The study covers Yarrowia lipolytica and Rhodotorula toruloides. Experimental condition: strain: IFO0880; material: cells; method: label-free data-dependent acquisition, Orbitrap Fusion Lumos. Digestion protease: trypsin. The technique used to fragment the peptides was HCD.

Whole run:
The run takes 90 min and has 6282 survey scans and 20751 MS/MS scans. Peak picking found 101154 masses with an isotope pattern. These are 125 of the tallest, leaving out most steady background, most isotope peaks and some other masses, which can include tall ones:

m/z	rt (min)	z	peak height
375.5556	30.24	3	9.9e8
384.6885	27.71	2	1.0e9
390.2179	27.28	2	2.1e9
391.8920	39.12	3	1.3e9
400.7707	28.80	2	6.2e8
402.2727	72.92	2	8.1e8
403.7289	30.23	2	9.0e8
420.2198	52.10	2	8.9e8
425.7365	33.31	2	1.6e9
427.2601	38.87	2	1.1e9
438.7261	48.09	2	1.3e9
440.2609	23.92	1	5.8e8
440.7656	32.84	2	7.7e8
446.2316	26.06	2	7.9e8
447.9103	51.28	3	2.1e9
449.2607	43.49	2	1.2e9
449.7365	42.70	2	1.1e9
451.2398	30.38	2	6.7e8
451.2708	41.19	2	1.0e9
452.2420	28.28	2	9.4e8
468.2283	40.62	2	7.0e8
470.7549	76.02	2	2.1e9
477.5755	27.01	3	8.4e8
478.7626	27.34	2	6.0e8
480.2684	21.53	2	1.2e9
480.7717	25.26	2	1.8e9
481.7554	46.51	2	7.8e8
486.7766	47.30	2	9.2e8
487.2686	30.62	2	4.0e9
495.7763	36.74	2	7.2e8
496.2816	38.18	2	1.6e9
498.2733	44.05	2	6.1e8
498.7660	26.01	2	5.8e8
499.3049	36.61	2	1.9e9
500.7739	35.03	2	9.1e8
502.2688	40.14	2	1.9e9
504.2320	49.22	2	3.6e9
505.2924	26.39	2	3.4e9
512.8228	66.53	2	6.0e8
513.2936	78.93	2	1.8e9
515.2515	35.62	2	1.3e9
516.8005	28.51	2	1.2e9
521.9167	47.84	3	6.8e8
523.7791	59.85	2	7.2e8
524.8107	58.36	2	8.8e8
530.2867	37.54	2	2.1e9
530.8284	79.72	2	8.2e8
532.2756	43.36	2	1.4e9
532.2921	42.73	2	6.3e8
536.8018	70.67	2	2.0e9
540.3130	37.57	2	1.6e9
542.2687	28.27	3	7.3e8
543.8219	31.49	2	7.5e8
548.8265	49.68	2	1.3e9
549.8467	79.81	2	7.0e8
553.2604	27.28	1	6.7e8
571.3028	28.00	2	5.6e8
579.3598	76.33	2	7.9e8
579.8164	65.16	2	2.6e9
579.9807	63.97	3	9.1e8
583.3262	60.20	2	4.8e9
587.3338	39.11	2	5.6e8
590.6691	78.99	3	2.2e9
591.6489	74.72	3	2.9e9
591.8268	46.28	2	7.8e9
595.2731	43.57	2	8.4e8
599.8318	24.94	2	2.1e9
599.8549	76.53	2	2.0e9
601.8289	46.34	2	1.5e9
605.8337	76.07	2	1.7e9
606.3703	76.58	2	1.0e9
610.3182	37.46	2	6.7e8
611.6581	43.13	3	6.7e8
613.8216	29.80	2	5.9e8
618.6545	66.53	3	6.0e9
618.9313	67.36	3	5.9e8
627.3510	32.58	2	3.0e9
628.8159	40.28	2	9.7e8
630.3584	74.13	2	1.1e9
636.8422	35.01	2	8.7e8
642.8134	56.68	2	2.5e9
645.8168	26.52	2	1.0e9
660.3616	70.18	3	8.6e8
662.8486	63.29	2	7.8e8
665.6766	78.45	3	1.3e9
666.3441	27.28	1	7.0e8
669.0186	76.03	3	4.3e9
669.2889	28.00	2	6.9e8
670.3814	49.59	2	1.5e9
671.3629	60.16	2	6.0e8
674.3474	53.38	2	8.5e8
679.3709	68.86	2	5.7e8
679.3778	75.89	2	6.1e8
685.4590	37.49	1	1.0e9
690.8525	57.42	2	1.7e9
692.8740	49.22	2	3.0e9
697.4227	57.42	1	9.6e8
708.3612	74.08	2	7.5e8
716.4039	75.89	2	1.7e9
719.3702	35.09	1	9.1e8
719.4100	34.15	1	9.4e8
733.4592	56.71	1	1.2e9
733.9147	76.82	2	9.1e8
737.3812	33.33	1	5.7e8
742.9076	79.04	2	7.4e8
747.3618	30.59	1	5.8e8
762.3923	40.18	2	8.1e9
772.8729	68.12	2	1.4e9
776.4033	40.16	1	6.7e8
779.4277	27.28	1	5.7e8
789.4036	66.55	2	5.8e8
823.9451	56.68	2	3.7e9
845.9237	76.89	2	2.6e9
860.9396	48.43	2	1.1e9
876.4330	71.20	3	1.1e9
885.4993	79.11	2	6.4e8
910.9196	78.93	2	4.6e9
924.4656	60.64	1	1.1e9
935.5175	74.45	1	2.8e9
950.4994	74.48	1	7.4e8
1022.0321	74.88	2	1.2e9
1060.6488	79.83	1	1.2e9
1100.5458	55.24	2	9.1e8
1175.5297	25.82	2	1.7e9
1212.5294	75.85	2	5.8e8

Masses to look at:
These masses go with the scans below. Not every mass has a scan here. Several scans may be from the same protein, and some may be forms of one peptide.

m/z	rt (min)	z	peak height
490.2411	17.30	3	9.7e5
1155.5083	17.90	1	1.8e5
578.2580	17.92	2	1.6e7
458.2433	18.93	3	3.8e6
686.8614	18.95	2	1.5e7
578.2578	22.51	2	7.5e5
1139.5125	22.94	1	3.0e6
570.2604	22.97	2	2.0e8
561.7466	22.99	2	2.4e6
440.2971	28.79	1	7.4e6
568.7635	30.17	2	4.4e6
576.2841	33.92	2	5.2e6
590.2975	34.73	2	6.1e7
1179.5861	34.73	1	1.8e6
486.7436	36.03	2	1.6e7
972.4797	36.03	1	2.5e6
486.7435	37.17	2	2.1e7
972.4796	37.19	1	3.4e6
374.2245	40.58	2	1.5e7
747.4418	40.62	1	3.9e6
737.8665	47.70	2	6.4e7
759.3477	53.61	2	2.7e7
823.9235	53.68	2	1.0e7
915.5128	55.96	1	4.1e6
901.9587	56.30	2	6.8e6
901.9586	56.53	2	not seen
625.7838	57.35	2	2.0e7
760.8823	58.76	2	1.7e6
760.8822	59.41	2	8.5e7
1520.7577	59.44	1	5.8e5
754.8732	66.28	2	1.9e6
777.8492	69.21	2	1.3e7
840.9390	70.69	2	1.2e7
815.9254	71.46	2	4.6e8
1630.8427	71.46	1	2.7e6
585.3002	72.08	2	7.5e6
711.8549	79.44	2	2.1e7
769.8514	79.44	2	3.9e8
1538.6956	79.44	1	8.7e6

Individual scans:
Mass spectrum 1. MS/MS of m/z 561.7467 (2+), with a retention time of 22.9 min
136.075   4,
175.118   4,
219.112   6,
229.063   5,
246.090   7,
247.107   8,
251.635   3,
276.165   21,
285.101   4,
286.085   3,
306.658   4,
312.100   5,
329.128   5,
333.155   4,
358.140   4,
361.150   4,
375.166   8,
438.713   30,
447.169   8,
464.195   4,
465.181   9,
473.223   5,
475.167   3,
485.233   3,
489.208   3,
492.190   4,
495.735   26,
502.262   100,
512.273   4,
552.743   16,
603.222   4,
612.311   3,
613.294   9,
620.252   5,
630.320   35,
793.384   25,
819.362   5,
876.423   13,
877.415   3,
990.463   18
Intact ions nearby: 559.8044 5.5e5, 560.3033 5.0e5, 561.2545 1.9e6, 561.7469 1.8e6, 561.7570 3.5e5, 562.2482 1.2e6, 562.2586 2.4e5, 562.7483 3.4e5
Peptide matches: no reliable match

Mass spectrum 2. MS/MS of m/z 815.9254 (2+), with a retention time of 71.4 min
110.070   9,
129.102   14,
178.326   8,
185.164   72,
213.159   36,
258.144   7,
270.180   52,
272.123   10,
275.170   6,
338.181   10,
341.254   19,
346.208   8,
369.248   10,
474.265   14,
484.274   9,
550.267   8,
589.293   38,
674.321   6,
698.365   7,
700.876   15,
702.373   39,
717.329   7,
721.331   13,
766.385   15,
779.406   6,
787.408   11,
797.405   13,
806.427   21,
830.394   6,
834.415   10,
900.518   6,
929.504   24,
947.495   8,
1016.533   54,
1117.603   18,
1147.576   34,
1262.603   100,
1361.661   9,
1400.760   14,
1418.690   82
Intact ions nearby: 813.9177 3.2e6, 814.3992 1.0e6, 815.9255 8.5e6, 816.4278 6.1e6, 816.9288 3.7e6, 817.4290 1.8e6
Peptide matches:
  VIGVDMSNIIDQAQK, very strong, 99%
Source protein: type I protein arginine methyltransferase (RHTO0S_21e02674g, A0A061BHV1)
Annotated peaks: 129.102 (y1-H2O), 185.164 (a2), 213.159 (b2), 258.144 (y2-NH3), 270.180 (b3), 272.123 (internal-GVD), 275.170 (y2), 341.254 (a4), 346.208 (y3), 369.248 (b4), 474.265 (y4), 484.274 (b5), 589.293 (y5), 702.373 (y6), 766.385 (y14^2), 929.504 (y8), 1016.533 (y9), 1147.576 (y10), 1262.603 (y11), 1361.661 (y12), 1418.690 (y13)

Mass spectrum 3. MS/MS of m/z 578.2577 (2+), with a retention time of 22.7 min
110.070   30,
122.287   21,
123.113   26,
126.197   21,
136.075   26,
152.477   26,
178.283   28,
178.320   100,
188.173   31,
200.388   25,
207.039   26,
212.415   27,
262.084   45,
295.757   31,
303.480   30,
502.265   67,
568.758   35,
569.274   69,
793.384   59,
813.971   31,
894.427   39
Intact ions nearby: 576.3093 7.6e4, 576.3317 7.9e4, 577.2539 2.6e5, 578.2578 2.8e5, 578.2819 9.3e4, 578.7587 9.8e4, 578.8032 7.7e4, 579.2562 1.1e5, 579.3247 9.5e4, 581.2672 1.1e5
Peptide matches:
  M[Oxidation]NTYQPETR, strong, 90%
Source protein: leucine--tRNA ligase (FGENESH: predicted gene_12.68, A0A0K3CMW6)
Annotated peaks: 136.075 (imm. Y), 262.084 (b2), 502.265 (y4), 793.384 (y6), 894.427 (y7)

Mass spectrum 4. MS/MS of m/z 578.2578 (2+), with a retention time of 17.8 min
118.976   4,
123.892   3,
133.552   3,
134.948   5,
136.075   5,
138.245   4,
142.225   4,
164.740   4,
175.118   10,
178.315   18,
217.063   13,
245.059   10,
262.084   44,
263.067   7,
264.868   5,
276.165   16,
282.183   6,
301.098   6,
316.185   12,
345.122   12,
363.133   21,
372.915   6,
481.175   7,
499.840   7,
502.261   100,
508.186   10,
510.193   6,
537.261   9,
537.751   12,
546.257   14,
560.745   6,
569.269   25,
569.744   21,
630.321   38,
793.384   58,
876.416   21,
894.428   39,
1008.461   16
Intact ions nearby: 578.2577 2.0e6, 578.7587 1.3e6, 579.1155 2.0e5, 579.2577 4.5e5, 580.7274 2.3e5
Same precursor as scan 3, but 5 min earlier. Shared peaks include that scan's b2, y4, y6 and y7.
Peptide matches:
  M[Oxidation]NTYQPETR, very strong, 99%
Source protein: leucine--tRNA ligase (FGENESH: predicted gene_12.68, A0A0K3CMW6)
Annotated peaks: 136.075 (imm. Y), 175.118 (y1), 245.059 (b2-NH3), 262.084 (b2), 276.165 (y2), 345.122 (b3-H2O), 363.133 (b3), 502.261 (y4), 508.186 (b4-H2O), 546.257 (precursor-CH4SO^2), 569.744 (precursor-NH3^2), 630.321 (y5), 793.384 (y6), 876.416 (y7-H2O), 894.428 (y7), 1008.461 (y8)

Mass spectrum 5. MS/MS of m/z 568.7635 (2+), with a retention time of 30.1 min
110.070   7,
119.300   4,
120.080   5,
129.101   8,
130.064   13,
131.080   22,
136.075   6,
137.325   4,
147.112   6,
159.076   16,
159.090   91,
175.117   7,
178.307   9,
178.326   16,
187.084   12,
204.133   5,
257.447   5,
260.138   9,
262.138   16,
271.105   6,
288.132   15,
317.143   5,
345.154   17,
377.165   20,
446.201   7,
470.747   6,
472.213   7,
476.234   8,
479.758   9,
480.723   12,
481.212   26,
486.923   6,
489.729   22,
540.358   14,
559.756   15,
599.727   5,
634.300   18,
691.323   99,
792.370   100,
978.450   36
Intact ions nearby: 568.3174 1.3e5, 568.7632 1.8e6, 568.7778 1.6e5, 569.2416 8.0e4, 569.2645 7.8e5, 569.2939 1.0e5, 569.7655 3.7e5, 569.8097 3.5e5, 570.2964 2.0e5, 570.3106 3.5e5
Peptide matches:
  SAWTGSAVDDK, very strong, 99%
Source protein: leucine--tRNA ligase (FGENESH: predicted gene_12.68, A0A0K3CMW6) (or a close relative)
Annotated peaks: 129.101 (y1-H2O), 131.080 (a2), 147.112 (y1), 159.076 (b2), 159.090 (imm. W), 260.138 (internal-WT-CO), 262.138 (y2), 288.132 (internal-WT), 317.143 (internal-TGSA), 345.154 (b3), 377.165 (y3), 446.201 (b4), 476.234 (y4), 480.723 (y9-H2O^2), 481.212 (y9-NH3^2), 489.729 (y9^2), 559.756 (precursor-H2O^2), 634.300 (y6), 691.323 (y7), 792.370 (y8), 978.450 (y9)

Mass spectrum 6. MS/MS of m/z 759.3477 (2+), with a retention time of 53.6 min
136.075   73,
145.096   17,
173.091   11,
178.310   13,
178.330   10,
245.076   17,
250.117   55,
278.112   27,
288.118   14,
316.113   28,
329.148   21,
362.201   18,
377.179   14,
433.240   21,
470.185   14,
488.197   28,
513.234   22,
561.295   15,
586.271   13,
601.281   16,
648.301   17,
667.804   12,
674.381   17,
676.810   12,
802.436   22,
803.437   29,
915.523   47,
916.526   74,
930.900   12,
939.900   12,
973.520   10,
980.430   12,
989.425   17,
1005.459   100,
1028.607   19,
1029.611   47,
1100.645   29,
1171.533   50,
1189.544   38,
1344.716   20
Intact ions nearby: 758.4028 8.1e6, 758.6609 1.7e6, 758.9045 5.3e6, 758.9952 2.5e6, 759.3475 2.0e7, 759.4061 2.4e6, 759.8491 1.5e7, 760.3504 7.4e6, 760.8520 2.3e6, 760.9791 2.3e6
Peptide matches:
  LRPTGDYSDPSYF, moderate, 65%
Source protein: Uncharacterized protein (FGENESH: predicted gene_7.135, A0A0K3CDT8), if the peptide is right
Annotated peaks: 136.075 (imm. Y), 329.148 (y2), 513.234 (y4), 586.271 (b11-H2O^2), 667.804 (b12-H2O^2), 676.810 (b12^2), 1005.459 (b9), 1171.533 (b11-H2O), 1189.544 (b11)

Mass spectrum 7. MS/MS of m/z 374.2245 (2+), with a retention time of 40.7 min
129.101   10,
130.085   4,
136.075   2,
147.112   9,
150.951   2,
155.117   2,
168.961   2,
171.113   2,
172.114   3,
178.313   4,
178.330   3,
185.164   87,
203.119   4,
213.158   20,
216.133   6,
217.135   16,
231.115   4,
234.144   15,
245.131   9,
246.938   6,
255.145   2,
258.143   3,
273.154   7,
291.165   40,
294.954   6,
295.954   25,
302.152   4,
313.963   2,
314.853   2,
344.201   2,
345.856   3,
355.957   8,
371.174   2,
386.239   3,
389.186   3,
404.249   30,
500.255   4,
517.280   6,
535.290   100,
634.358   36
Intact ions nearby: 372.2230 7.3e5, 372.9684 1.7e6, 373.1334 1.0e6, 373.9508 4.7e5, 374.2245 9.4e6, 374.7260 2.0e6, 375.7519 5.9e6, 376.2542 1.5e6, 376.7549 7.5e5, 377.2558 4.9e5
Peptide matches:
  LVMLGSK, very strong, 99%
Source protein: BAG domain-containing protein (AAT19DRAFT_13298, A0A2T0AE40)
Annotated peaks: 129.101 (y1-H2O), 130.085 (y1-NH3), 147.112 (y1), 171.113 (internal-LG), 185.164 (a2), 203.119 (internal-VM-CO), 213.158 (b2), 216.133 (y2-H2O), 217.135 (internal-ML-CO), 231.115 (internal-VM), 234.144 (y2), 245.131 (internal-ML), 258.143 (internal-LGS), 273.154 (y3-H2O), 291.165 (y3), 302.152 (internal-MLG), 344.201 (b3), 386.239 (y4-H2O), 389.186 (internal-MLGS), 404.249 (y4), 517.280 (y5-H2O), 535.290 (y5), 634.358 (y6)

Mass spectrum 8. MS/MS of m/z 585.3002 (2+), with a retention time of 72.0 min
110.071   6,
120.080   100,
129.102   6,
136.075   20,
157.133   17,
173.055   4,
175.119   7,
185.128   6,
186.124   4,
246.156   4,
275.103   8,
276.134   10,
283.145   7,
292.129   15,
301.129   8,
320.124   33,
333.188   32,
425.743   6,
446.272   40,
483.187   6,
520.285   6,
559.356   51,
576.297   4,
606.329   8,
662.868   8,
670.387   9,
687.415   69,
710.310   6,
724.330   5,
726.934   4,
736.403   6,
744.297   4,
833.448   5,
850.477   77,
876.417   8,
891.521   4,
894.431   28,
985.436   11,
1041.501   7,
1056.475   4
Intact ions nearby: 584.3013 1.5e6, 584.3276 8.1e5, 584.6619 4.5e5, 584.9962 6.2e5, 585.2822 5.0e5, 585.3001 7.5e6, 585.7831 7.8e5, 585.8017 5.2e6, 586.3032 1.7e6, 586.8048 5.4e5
Peptide matches:
  N[Deamidated]GFYQLLSAR, very strong, 99%
Source protein: leucine--tRNA ligase (FGENESH: predicted gene_12.68, A0A0K3CMW6)
Annotated peaks: 120.080 (imm. F), 136.075 (imm. Y), 173.055 (b2), 175.119 (y1), 246.156 (y2), 292.129 (a3), 320.124 (b3), 333.188 (y3), 425.743 (y7^2), 446.272 (y4), 483.187 (b4), 559.356 (y5), 576.297 (precursor-H2O^2), 670.387 (y6-NH3), 687.415 (y6), 724.330 (b6), 833.448 (y7-NH3), 850.477 (y7)

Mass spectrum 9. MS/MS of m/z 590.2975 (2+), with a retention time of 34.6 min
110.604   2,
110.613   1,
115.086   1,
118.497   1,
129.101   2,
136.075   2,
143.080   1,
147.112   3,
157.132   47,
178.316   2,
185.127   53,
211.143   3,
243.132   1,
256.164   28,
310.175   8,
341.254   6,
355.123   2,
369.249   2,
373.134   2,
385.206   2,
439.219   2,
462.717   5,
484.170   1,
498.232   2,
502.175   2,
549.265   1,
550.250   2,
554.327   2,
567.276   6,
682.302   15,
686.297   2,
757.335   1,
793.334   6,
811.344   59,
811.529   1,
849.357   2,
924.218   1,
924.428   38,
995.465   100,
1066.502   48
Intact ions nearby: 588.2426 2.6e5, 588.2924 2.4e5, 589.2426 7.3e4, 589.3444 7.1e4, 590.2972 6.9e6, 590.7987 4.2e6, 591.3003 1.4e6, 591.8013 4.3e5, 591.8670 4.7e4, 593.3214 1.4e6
Peptide matches:
  IAAIEDQEYK, very strong, 99%
Source protein: type I protein arginine methyltransferase (RHTO0S_21e02674g, A0A061BHV1)
Annotated peaks: 115.086 (internal-AA-CO), 129.101 (y1-H2O), 136.075 (imm. Y), 143.080 (internal-AA), 147.112 (y1), 157.132 (a2), 185.127 (b2), 243.132 (internal-IE), 256.164 (b3), 310.175 (y2), 341.254 (a4), 355.123 (internal-EDQ-H2O), 369.249 (b4), 373.134 (internal-EDQ), 385.206 (internal-AAIE), 439.219 (y3), 462.717 (y7^2), 498.232 (y8^2), 502.175 (internal-EDQE), 549.265 (y4-H2O), 550.250 (y4-NH3), 567.276 (y4), 682.302 (y5), 793.334 (y6-H2O), 811.344 (y6), 924.428 (y7), 995.465 (y8), 1066.502 (y9)

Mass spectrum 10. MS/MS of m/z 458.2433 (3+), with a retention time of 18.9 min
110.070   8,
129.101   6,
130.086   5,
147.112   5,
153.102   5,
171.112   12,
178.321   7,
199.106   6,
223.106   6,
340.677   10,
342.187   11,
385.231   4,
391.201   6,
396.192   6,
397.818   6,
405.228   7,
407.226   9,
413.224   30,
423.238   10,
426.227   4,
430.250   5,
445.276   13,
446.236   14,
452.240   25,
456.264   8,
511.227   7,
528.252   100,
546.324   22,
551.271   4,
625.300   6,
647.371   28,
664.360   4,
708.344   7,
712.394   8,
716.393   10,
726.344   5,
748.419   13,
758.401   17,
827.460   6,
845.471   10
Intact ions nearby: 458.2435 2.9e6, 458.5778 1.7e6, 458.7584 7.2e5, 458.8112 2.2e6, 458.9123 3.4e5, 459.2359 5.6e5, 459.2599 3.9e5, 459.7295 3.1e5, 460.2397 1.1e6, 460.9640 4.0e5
Peptide matches:
  RANADPTTTGQLK, very strong, 99%
Source protein: Uncharacterized protein (FGENESH: predicted gene_7.135, A0A0K3CDT8)
Annotated peaks: 129.101 (y1-H2O), 130.086 (y1-NH3), 147.112 (y1), 171.112 (internal-PT-CO), 199.106 (internal-PT), 342.187 (b3), 385.231 (a4), 413.224 (b4), 423.238 (y8^2), 445.276 (y4), 452.240 (precursor-H2O^3), 511.227 (b5-NH3), 528.252 (b5), 546.324 (y5), 625.300 (b6), 647.371 (y6), 708.344 (b7-H2O), 726.344 (b7), 748.419 (y7), 827.460 (y8-H2O), 845.471 (y8)

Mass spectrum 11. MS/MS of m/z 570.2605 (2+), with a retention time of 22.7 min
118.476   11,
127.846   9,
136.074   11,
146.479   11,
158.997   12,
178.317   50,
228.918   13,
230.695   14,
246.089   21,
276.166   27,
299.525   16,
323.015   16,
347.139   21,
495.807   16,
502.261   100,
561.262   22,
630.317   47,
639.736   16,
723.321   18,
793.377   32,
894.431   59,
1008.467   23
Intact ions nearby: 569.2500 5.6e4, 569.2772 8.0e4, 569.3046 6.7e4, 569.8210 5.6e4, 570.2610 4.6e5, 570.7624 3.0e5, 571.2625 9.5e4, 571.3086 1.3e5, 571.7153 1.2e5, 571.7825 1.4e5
Against scan 3, this peptide measures about 15.99 Da lighter. The peaks in common include scan 3's y4, y6 and y7. Moved by the same mass: scan 3's b2 to 246.089.
Peptide matches:
  MNTYQPETR, very strong, 99%
Source protein: leucine--tRNA ligase (FGENESH: predicted gene_12.68, A0A0K3CMW6)
Annotated peaks: 136.074 (imm. Y), 246.089 (b2), 276.166 (y2), 347.139 (b3), 502.261 (y4), 561.262 (precursor-H2O^2), 630.317 (y5), 793.377 (y6), 894.431 (y7), 1008.467 (y8)

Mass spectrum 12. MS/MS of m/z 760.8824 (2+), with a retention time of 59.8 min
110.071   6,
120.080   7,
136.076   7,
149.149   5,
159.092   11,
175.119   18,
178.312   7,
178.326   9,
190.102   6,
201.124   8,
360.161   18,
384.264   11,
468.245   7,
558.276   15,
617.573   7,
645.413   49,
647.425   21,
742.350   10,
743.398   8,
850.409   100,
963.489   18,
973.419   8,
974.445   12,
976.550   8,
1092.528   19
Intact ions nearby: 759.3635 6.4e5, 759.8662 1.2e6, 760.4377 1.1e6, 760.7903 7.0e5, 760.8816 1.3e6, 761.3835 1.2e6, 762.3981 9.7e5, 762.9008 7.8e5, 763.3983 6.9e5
Peptide matches:
  LDSIEIPSGYAEAR, strong, 90%
Source protein: BAG domain-containing protein (AAT19DRAFT_13298, A0A2T0AE40)
Annotated peaks: 136.076 (imm. Y), 175.119 (y1), 201.124 (a2), 558.276 (b5), 850.409 (y8), 963.489 (y9), 1092.528 (y10)

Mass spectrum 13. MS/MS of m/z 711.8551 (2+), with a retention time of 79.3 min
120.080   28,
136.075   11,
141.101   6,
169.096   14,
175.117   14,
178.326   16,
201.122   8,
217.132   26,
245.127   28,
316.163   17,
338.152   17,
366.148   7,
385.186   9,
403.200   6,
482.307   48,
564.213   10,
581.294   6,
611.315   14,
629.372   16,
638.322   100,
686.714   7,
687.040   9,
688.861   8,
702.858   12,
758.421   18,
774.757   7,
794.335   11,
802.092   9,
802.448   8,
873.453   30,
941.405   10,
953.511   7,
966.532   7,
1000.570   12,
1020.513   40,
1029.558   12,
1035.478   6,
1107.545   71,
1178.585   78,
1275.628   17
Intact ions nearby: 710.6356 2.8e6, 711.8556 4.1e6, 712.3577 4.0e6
Peptide matches:
  FPASFDEFPPLR, very strong, 99%
Source protein: Uroporphyrinogen decarboxylase (FGENESH: predicted gene_5.377, A0A0K3CIC7)
Annotated peaks: 120.080 (imm. F), 141.101 (internal-PA-CO), 169.096 (internal-PA), 175.117 (y1), 217.132 (a2), 245.127 (b2), 316.163 (b3), 385.186 (b4-H2O), 403.200 (b4), 482.307 (y4), 629.372 (y5), 638.322 (y11^2), 702.858 (precursor-H2O^2), 758.421 (y6), 794.335 (b7), 873.453 (y7), 941.405 (b8), 1020.513 (y8), 1107.545 (y9), 1178.585 (y10), 1275.628 (y11)

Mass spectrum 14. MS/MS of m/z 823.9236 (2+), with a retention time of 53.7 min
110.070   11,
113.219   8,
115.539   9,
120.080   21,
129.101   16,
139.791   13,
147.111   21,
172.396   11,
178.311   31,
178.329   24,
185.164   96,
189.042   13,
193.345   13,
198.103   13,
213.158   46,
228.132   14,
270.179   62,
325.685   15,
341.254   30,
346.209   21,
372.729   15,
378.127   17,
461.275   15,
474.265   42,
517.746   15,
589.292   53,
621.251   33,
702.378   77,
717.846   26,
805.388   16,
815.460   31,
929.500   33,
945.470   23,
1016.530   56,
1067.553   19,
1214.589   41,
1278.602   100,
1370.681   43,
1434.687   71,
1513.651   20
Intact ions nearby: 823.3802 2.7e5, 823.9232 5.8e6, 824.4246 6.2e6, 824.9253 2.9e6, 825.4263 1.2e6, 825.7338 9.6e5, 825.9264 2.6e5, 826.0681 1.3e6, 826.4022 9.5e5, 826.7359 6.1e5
Against scan 2, the neutral mass is about 16.00 Da heavier. Recurring here: scan 2's b2, b3, y3, y4, y5, y6, y8 and y9. Moved by the same mass: scan 2's y11 to 1278.602, y13 to 1434.687.
Peptide matches:
  VIGVDM[Oxidation]SNIIDQAQK, very strong, 99%
Source protein: type I protein arginine methyltransferase (RHTO0S_21e02674g, A0A061BHV1)
Annotated peaks: 129.101 (y1-H2O), 147.111 (y1), 185.164 (a2), 213.158 (b2), 228.132 (internal-NI), 270.179 (b3), 346.209 (y3), 474.265 (y4), 589.292 (y5), 702.378 (y6), 717.846 (y13^2), 815.460 (y7), 929.500 (y8), 945.470 (b9), 1016.530 (y9), 1278.602 (y11), 1370.681 (y13-CH4SO), 1434.687 (y13)

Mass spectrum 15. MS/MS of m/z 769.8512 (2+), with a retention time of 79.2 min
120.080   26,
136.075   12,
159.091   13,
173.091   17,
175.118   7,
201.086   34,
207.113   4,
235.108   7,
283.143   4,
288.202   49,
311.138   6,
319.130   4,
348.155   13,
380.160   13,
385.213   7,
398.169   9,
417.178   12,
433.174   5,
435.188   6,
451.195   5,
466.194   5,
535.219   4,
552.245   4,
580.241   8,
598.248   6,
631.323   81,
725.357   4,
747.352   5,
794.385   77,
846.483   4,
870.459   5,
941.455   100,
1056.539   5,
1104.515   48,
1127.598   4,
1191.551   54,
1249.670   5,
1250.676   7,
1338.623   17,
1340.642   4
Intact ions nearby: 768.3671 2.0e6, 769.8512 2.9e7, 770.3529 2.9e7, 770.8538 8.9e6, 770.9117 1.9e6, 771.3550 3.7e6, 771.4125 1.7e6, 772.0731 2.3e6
Peptide matches:
  AEFSYFYPMDIR, very strong, 99%
Source protein: leucine--tRNA ligase (FGENESH: predicted gene_12.68, A0A0K3CMW6)
Annotated peaks: 120.080 (imm. F), 136.075 (imm. Y), 173.091 (a2), 175.118 (y1), 201.086 (b2), 207.113 (internal-FS-CO), 235.108 (internal-FS), 283.143 (internal-YF-CO), 288.202 (y2), 311.138 (internal-YF), 348.155 (b3), 380.160 (internal-FSY-H2O), 398.169 (internal-FSY), 417.178 (b4-H2O), 435.188 (b4), 580.241 (b5-H2O), 598.248 (b5), 631.323 (y5), 794.385 (y6), 941.455 (y7), 1104.515 (y8), 1191.551 (y9), 1338.623 (y10)

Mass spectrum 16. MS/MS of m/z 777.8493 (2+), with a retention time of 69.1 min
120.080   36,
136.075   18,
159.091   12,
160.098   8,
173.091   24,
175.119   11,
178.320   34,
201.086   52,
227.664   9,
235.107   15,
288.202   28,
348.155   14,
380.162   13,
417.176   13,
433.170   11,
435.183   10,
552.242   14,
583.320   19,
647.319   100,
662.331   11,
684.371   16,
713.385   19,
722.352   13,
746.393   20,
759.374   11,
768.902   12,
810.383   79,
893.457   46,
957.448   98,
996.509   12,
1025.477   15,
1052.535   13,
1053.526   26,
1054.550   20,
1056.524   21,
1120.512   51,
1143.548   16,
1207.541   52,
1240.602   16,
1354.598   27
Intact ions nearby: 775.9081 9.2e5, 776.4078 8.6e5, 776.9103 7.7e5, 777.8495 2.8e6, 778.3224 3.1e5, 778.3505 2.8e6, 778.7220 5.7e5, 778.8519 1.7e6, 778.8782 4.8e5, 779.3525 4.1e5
Relative to scan 15, the neutral mass is about 16.00 Da heavier. Shared peaks include scan 15's b2, b3, b4, y1 and y2. Moved by the same mass: that scan's y5 to 647.319, y6 to 810.383, y7 to 957.448, y8 to 1120.512, y9 to 1207.541.
Peptide matches:
  AEFSYFYPM[Oxidation]DIR, very strong, 99%
Source protein: leucine--tRNA ligase (FGENESH: predicted gene_12.68, A0A0K3CMW6)
Annotated peaks: 120.080 (imm. F), 136.075 (imm. Y), 173.091 (a2), 175.119 (y1), 201.086 (b2), 235.107 (internal-FS), 288.202 (y2), 348.155 (b3), 417.176 (b4-H2O), 435.183 (b4), 552.242 (y8-NH3^2), 583.320 (y5-CH4SO), 647.319 (y5), 810.383 (y6), 957.448 (y7), 1120.512 (y8), 1143.548 (y9-CH4SO), 1207.541 (y9), 1354.598 (y10)

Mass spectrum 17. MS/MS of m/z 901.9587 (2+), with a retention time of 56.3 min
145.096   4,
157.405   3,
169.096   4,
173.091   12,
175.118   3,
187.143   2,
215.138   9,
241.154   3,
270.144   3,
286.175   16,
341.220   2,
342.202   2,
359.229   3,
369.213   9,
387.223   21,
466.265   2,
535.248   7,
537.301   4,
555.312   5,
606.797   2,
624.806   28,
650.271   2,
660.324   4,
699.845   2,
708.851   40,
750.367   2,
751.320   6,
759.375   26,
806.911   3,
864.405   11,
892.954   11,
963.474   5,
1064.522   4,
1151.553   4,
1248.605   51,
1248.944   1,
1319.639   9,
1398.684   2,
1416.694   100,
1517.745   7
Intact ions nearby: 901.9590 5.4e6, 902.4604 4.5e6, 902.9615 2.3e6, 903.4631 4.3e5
Peptide matches:
  TALTPAPSTVLTDSSADR, very strong, 99%
Source protein: BY PROTMAP: gi|472580822|gb|EMS18595.1| Zn(2)-C6 fungal-type transcription factor [Rhodosporidium toruloides NP11] gi|647399857|emb|CDR44829.1| RHTO0S10e01442g1_1 [Rhodosporidium toruloides] (FGENESH: predicted gene_3.291, A0A0K3C8D4)
Annotated peaks: 145.096 (a2), 169.096 (internal-PA), 173.091 (b2), 175.118 (y1), 187.143 (internal-LT-CO), 215.138 (internal-LT), 270.144 (internal-TPA), 286.175 (b3), 359.229 (a4), 369.213 (b4-H2O), 387.223 (b4), 466.265 (b5-H2O), 535.248 (y5), 537.301 (b6-H2O), 555.312 (b6), 624.806 (y12^2), 650.271 (y6), 660.324 (y13^2), 699.845 (y14-H2O^2), 708.851 (y14^2), 750.367 (y15-H2O^2), 751.320 (y7), 759.375 (y15^2), 806.911 (y16-H2O^2), 864.405 (y8), 892.954 (precursor-H2O^2), 963.474 (y9), 1064.522 (y10), 1151.553 (y11), 1248.605 (y12), 1319.639 (y13), 1398.684 (y14-H2O), 1416.694 (y14), 1517.745 (y15)

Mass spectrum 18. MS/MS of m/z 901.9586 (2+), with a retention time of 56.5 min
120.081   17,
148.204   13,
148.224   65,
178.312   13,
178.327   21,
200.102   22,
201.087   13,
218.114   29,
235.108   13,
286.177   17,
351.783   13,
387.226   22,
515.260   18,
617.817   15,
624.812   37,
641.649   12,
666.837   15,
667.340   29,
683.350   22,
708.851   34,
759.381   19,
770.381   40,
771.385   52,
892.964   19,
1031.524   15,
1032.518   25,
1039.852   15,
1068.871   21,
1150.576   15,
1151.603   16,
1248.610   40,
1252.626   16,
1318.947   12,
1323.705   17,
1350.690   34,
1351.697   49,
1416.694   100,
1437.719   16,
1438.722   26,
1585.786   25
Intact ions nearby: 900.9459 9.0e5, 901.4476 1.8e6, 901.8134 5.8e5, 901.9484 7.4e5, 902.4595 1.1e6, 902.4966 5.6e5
The same precursor as scan 17 and at about the same time. Recurring here: scan 17's b3, b4, y12, y12^2, y14, y14^2 and y15^2.
Peptide matches:
  TALTPAPSTVLTDSSADR, weak, 60%
Source protein: BY PROTMAP: gi|472580822|gb|EMS18595.1| Zn(2)-C6 fungal-type transcription factor [Rhodosporidium toruloides NP11] gi|647399857|emb|CDR44829.1| RHTO0S10e01442g1_1 [Rhodosporidium toruloides] (FGENESH: predicted gene_3.291, A0A0K3C8D4), if the peptide is right
Annotated peaks: 286.177 (b3), 387.226 (b4), 624.812 (y12^2), 708.851 (y14^2), 759.381 (y15^2), 892.964 (precursor-H2O^2), 1248.610 (y12), 1416.694 (y14)

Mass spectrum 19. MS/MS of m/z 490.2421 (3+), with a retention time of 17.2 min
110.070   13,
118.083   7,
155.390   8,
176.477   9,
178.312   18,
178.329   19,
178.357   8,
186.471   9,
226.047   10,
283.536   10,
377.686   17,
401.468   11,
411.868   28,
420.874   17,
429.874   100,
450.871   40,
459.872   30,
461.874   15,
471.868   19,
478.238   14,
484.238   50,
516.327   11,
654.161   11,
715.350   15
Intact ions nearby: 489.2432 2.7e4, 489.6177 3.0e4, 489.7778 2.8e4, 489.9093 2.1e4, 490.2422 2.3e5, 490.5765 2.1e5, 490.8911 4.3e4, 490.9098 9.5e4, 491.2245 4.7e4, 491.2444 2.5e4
Peptide matches: unidentified

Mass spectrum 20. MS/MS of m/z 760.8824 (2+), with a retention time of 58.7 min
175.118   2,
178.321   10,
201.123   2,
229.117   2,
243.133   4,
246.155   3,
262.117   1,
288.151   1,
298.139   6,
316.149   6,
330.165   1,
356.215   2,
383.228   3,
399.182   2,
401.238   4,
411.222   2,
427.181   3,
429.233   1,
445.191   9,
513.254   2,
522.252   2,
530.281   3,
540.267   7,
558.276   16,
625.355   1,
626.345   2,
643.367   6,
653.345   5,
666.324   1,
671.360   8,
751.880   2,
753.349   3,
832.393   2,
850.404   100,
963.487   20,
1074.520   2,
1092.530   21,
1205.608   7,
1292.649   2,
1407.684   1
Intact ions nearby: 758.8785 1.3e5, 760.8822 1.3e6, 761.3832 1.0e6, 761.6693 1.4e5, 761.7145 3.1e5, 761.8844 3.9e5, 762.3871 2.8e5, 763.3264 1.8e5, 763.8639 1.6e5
Same precursor as scan 12. Shared peaks include that scan's b5, y1, y8, y9 and y10.
Peptide matches:
  LDSIEIPSGYAEAR, very strong, 99%
Source protein: BAG domain-containing protein (AAT19DRAFT_13298, A0A2T0AE40)
Annotated peaks: 175.118 (y1), 201.123 (a2), 229.117 (b2), 243.133 (internal-IE), 246.155 (y2), 288.151 (a3), 298.139 (b3-H2O), 316.149 (b3), 330.165 (internal-SIE), 356.215 (internal-IEI), 401.238 (a4), 411.222 (b4-H2O), 429.233 (b4), 445.191 (internal-DSIE), 530.281 (a5), 540.267 (b5-H2O), 558.276 (b5), 643.367 (a6), 653.345 (b6-H2O), 666.324 (y6), 671.360 (b6), 751.880 (precursor-H2O^2), 753.349 (y7), 832.393 (y8-H2O), 850.404 (y8), 963.487 (y9), 1074.520 (y10-H2O), 1092.530 (y10), 1205.608 (y11), 1292.649 (y12), 1407.684 (y13)

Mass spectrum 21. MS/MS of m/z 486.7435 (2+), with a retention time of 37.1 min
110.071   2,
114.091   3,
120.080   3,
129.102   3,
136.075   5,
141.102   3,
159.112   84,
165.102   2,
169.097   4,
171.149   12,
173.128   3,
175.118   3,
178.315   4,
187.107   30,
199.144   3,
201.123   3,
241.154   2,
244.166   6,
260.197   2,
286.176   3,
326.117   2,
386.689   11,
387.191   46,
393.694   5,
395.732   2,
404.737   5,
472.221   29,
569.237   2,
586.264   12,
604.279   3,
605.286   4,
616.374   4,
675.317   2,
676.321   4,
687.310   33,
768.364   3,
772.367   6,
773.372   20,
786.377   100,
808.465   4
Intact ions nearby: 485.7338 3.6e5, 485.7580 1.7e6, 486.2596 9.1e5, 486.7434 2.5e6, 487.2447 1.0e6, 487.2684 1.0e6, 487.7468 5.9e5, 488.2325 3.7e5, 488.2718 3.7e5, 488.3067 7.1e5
Peptide matches:
  SVVTNPC[Nethylmaleimide]K, very strong, 98%
Source protein: type I protein arginine methyltransferase (RHTO0S_21e02674g, A0A061BHV1)
Annotated peaks: 129.102 (y1-H2O), 159.112 (a2), 169.097 (b2-H2O), 171.149 (internal-VV-CO), 173.128 (internal-VT-CO), 187.107 (b2), 199.144 (internal-VV), 201.123 (internal-VT), 286.176 (b3), 326.117 (internal-PC[Nethylmaleimide]), 393.694 (y6^2), 472.221 (y3), 569.237 (y4-NH3), 586.264 (y4), 687.310 (y5), 768.364 (y6-H2O), 786.377 (y6)

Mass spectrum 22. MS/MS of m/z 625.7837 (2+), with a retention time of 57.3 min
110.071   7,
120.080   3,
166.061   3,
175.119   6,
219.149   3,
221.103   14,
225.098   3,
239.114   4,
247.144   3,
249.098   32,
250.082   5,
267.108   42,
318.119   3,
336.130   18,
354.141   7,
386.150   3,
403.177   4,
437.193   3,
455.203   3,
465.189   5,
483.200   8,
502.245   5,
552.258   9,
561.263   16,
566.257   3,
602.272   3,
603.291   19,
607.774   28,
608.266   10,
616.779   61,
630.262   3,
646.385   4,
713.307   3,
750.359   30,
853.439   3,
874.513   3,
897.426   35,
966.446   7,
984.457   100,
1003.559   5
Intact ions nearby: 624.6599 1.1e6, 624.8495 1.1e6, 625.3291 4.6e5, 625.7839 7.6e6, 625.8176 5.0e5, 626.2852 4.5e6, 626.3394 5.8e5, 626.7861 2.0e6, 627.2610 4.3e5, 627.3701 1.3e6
Peptide matches:
  EHSFFTVC[Nethylmaleimide]R, very strong, 99%
Source protein: Uroporphyrinogen decarboxylase (FGENESH: predicted gene_5.377, A0A0K3CIC7)
Annotated peaks: 110.071 (imm. H), 120.080 (imm. F), 175.119 (y1), 225.098 (internal-HS), 239.114 (a2), 249.098 (b2-H2O), 267.108 (b2), 336.130 (b3-H2O), 354.141 (b3), 386.150 (y2-NH3), 403.177 (y2), 483.200 (b4-H2O), 502.245 (y3), 552.258 (y8-H2O^2), 561.263 (y8^2), 603.291 (y4), 616.779 (precursor-H2O^2), 630.262 (b5-H2O), 750.359 (y5), 897.426 (y6), 966.446 (y7-H2O), 984.457 (y7)

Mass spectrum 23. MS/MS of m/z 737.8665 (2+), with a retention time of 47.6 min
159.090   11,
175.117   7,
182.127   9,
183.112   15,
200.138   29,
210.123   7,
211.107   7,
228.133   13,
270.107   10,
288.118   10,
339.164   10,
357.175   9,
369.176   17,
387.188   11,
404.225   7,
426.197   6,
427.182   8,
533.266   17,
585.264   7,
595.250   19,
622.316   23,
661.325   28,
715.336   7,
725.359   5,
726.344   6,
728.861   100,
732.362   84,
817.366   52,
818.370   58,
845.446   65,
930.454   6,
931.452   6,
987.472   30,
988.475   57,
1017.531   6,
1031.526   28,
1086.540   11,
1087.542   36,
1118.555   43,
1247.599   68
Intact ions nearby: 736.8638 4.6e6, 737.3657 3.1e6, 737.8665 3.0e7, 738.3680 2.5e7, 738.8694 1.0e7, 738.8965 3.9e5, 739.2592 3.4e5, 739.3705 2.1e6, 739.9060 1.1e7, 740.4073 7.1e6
Peptide matches:
  QVESWLAQEQTR, very strong, 99%
Source protein: BAG domain-containing protein (AAT19DRAFT_13298, A0A2T0AE40)
Annotated peaks: 159.090 (imm. W), 175.117 (y1), 200.138 (a2), 210.123 (b2-H2O), 211.107 (b2-NH3), 228.133 (b2), 339.164 (b3-H2O), 357.175 (b3), 404.225 (y3), 426.197 (b4-H2O), 427.182 (b4-NH3), 533.266 (y4), 661.325 (y5), 715.336 (y6-NH3), 725.359 (b6-H2O), 726.344 (b6-NH3), 728.861 (precursor-H2O^2), 732.362 (y6), 845.446 (y7), 1031.526 (y8), 1118.555 (y9), 1247.599 (y10)

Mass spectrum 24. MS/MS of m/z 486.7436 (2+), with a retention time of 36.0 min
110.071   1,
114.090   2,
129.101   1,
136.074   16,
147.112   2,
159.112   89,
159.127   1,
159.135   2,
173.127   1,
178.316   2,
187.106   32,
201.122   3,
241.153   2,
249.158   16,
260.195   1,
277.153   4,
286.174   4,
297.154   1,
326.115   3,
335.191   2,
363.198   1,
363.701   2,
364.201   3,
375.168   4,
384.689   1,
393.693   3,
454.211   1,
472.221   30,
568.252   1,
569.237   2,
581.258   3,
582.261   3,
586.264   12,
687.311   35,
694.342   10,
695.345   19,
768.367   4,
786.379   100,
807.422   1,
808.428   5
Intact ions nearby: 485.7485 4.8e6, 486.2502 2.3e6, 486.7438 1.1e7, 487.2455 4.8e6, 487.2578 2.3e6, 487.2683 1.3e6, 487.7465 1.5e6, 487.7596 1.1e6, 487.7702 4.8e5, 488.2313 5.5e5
The same precursor as scan 21. Recurring here: scan 21's b2, b3, y3, y4, y5, y6 and y6^2.
Peptide matches:
  SVVTNPC[Nethylmaleimide]K, very strong, 99%
Source protein: type I protein arginine methyltransferase (RHTO0S_21e02674g, A0A061BHV1)
Annotated peaks: 129.101 (y1-H2O), 147.112 (y1), 159.112 (a2), 173.127 (internal-VT-CO), 187.106 (b2), 201.122 (internal-VT), 286.174 (b3), 326.115 (internal-PC[Nethylmaleimide]), 375.168 (y2), 384.689 (y6-H2O^2), 393.693 (y6^2), 454.211 (y3-H2O), 472.221 (y3), 568.252 (y4-H2O), 569.237 (y4-NH3), 586.264 (y4), 687.311 (y5), 768.367 (y6-H2O), 786.379 (y6)

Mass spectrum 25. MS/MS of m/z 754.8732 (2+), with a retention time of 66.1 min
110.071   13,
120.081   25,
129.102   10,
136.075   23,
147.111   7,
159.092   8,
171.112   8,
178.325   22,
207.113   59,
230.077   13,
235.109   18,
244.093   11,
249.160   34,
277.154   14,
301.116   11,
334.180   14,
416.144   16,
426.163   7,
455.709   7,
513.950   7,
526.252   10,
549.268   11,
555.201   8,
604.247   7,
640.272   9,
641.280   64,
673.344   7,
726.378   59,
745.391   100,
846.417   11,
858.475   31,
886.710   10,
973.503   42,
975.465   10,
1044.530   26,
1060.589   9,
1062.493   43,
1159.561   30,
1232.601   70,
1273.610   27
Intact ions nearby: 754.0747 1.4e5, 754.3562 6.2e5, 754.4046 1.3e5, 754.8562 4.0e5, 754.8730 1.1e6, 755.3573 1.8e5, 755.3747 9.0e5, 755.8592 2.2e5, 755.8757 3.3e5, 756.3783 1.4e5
Peptide matches:
  YIGLSEC[Nethylmaleimide]SAATLR, very strong, 99%
Source protein: RHTO0S08e07030g1_1 (RHTO0S_08e07030g, A0A061BAB2)
Annotated peaks: 136.075 (imm. Y), 249.160 (a2), 277.154 (b2), 334.180 (b3), 673.344 (y12^2), 846.417 (y7), 975.465 (y8), 1062.493 (y9), 1232.601 (y11)

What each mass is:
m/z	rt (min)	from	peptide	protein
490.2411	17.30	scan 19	unlabelled	-
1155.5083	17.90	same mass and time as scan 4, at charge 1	M[Oxidation]NTYQPETR	leucine--tRNA ligase (A0A0K3CMW6)
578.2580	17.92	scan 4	M[Oxidation]NTYQPETR	leucine--tRNA ligase (A0A0K3CMW6)
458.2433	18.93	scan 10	RANADPTTTGQLK	Uncharacterized protein (A0A0K3CDT8)
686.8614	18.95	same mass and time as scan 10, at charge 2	RANADPTTTGQLK	Uncharacterized protein (A0A0K3CDT8)
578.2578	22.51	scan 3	M[Oxidation]NTYQPETR	leucine--tRNA ligase (A0A0K3CMW6)
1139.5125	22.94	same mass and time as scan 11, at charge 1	MNTYQPETR	leucine--tRNA ligase (A0A0K3CMW6)
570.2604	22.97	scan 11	MNTYQPETR	leucine--tRNA ligase (A0A0K3CMW6)
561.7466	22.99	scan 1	unlabelled	-
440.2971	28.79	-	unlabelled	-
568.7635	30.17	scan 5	SAWTGSAVDDK	leucine--tRNA ligase (A0A0K3CMW6) (or a close relative)
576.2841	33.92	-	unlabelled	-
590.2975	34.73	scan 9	IAAIEDQEYK	type I protein arginine methyltransferase (A0A061BHV1)
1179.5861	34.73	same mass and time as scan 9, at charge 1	IAAIEDQEYK	type I protein arginine methyltransferase (A0A061BHV1)
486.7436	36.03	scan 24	SVVTNPC[Nethylmaleimide]K	type I protein arginine methyltransferase (A0A061BHV1)
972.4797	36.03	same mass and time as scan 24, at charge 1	SVVTNPC[Nethylmaleimide]K	type I protein arginine methyltransferase (A0A061BHV1)
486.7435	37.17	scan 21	SVVTNPC[Nethylmaleimide]K	type I protein arginine methyltransferase (A0A061BHV1)
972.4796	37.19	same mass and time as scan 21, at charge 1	SVVTNPC[Nethylmaleimide]K	type I protein arginine methyltransferase (A0A061BHV1)
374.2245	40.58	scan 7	LVMLGSK	BAG domain-containing protein (A0A2T0AE40)
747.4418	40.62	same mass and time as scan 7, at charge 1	LVMLGSK	BAG domain-containing protein (A0A2T0AE40)
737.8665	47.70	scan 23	QVESWLAQEQTR	BAG domain-containing protein (A0A2T0AE40)
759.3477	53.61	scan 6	LRPTGDYSDPSYF (uncertain)	Uncharacterized protein (A0A0K3CDT8), if the peptide is right
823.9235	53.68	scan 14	VIGVDM[Oxidation]SNIIDQAQK	type I protein arginine methyltransferase (A0A061BHV1)
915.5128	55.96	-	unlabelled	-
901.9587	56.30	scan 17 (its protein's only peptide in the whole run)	TALTPAPSTVLTDSSADR	BY PROTMAP: gi|472580822|gb|EMS18595.1| Zn(2)-C6 fungal-type transcription factor [Rhodosporidium toruloides NP11] gi|647399857|emb|CDR44829.1| RHTO0S10e01442g1_1 [Rhodosporidium toruloides] (A0A0K3C8D4) (rests on one peptide)
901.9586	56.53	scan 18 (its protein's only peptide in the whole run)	TALTPAPSTVLTDSSADR (uncertain)	BY PROTMAP: gi|472580822|gb|EMS18595.1| Zn(2)-C6 fungal-type transcription factor [Rhodosporidium toruloides NP11] gi|647399857|emb|CDR44829.1| RHTO0S10e01442g1_1 [Rhodosporidium toruloides] (A0A0K3C8D4), if the peptide is right (rests on one peptide)
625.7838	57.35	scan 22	EHSFFTVC[Nethylmaleimide]R	Uroporphyrinogen decarboxylase (A0A0K3CIC7)
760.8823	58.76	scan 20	LDSIEIPSGYAEAR	BAG domain-containing protein (A0A2T0AE40)
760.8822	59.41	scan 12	LDSIEIPSGYAEAR	BAG domain-containing protein (A0A2T0AE40)
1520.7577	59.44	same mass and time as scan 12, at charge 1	LDSIEIPSGYAEAR	BAG domain-containing protein (A0A2T0AE40)
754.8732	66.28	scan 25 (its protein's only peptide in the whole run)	YIGLSEC[Nethylmaleimide]SAATLR	RHTO0S08e07030g1_1 (A0A061BAB2) (rests on one peptide)
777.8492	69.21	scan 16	AEFSYFYPM[Oxidation]DIR	leucine--tRNA ligase (A0A0K3CMW6)
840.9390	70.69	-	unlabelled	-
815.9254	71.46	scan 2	VIGVDMSNIIDQAQK	type I protein arginine methyltransferase (A0A061BHV1)
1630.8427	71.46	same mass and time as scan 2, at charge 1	VIGVDMSNIIDQAQK	type I protein arginine methyltransferase (A0A061BHV1)
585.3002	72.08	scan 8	N[Deamidated]GFYQLLSAR	leucine--tRNA ligase (A0A0K3CMW6)
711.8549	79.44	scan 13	FPASFDEFPPLR	Uroporphyrinogen decarboxylase (A0A0K3CIC7)
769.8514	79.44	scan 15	AEFSYFYPMDIR	leucine--tRNA ligase (A0A0K3CMW6)
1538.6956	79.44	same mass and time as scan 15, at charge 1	AEFSYFYPMDIR	leucine--tRNA ligase (A0A0K3CMW6)

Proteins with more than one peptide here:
- Scans 2, 9, 14, 21 and 24: 3 peptides of type I protein arginine methyltransferase (RHTO0S_21e02674g, A0A061BHV1). These scans cover residues 88-102, 174-183 and 218-225 of its 344 residues.
- Scans 3, 4, 5, 8, 11, 15 and 16: 4 peptides of leucine--tRNA ligase (FGENESH: predicted gene_12.68, A0A0K3CMW6). These scans cover residues 597-605, 707-718, 869-878 and 1008-1018 of its 1120 residues. 1 of the peptides could also come from a close relative.
- Scans 7, 12, 20 and 23: 3 peptides of BAG domain-containing protein (AAT19DRAFT_13298, A0A2T0AE40). These scans cover residues 203-209, 276-287 and 323-336 of its 368 residues.
- Scans 13 and 22: 2 peptides of Uroporphyrinogen decarboxylase (FGENESH: predicted gene_5.377, A0A0K3CIC7). These scans cover residues 20-31 and 72-80 of its 410 residues.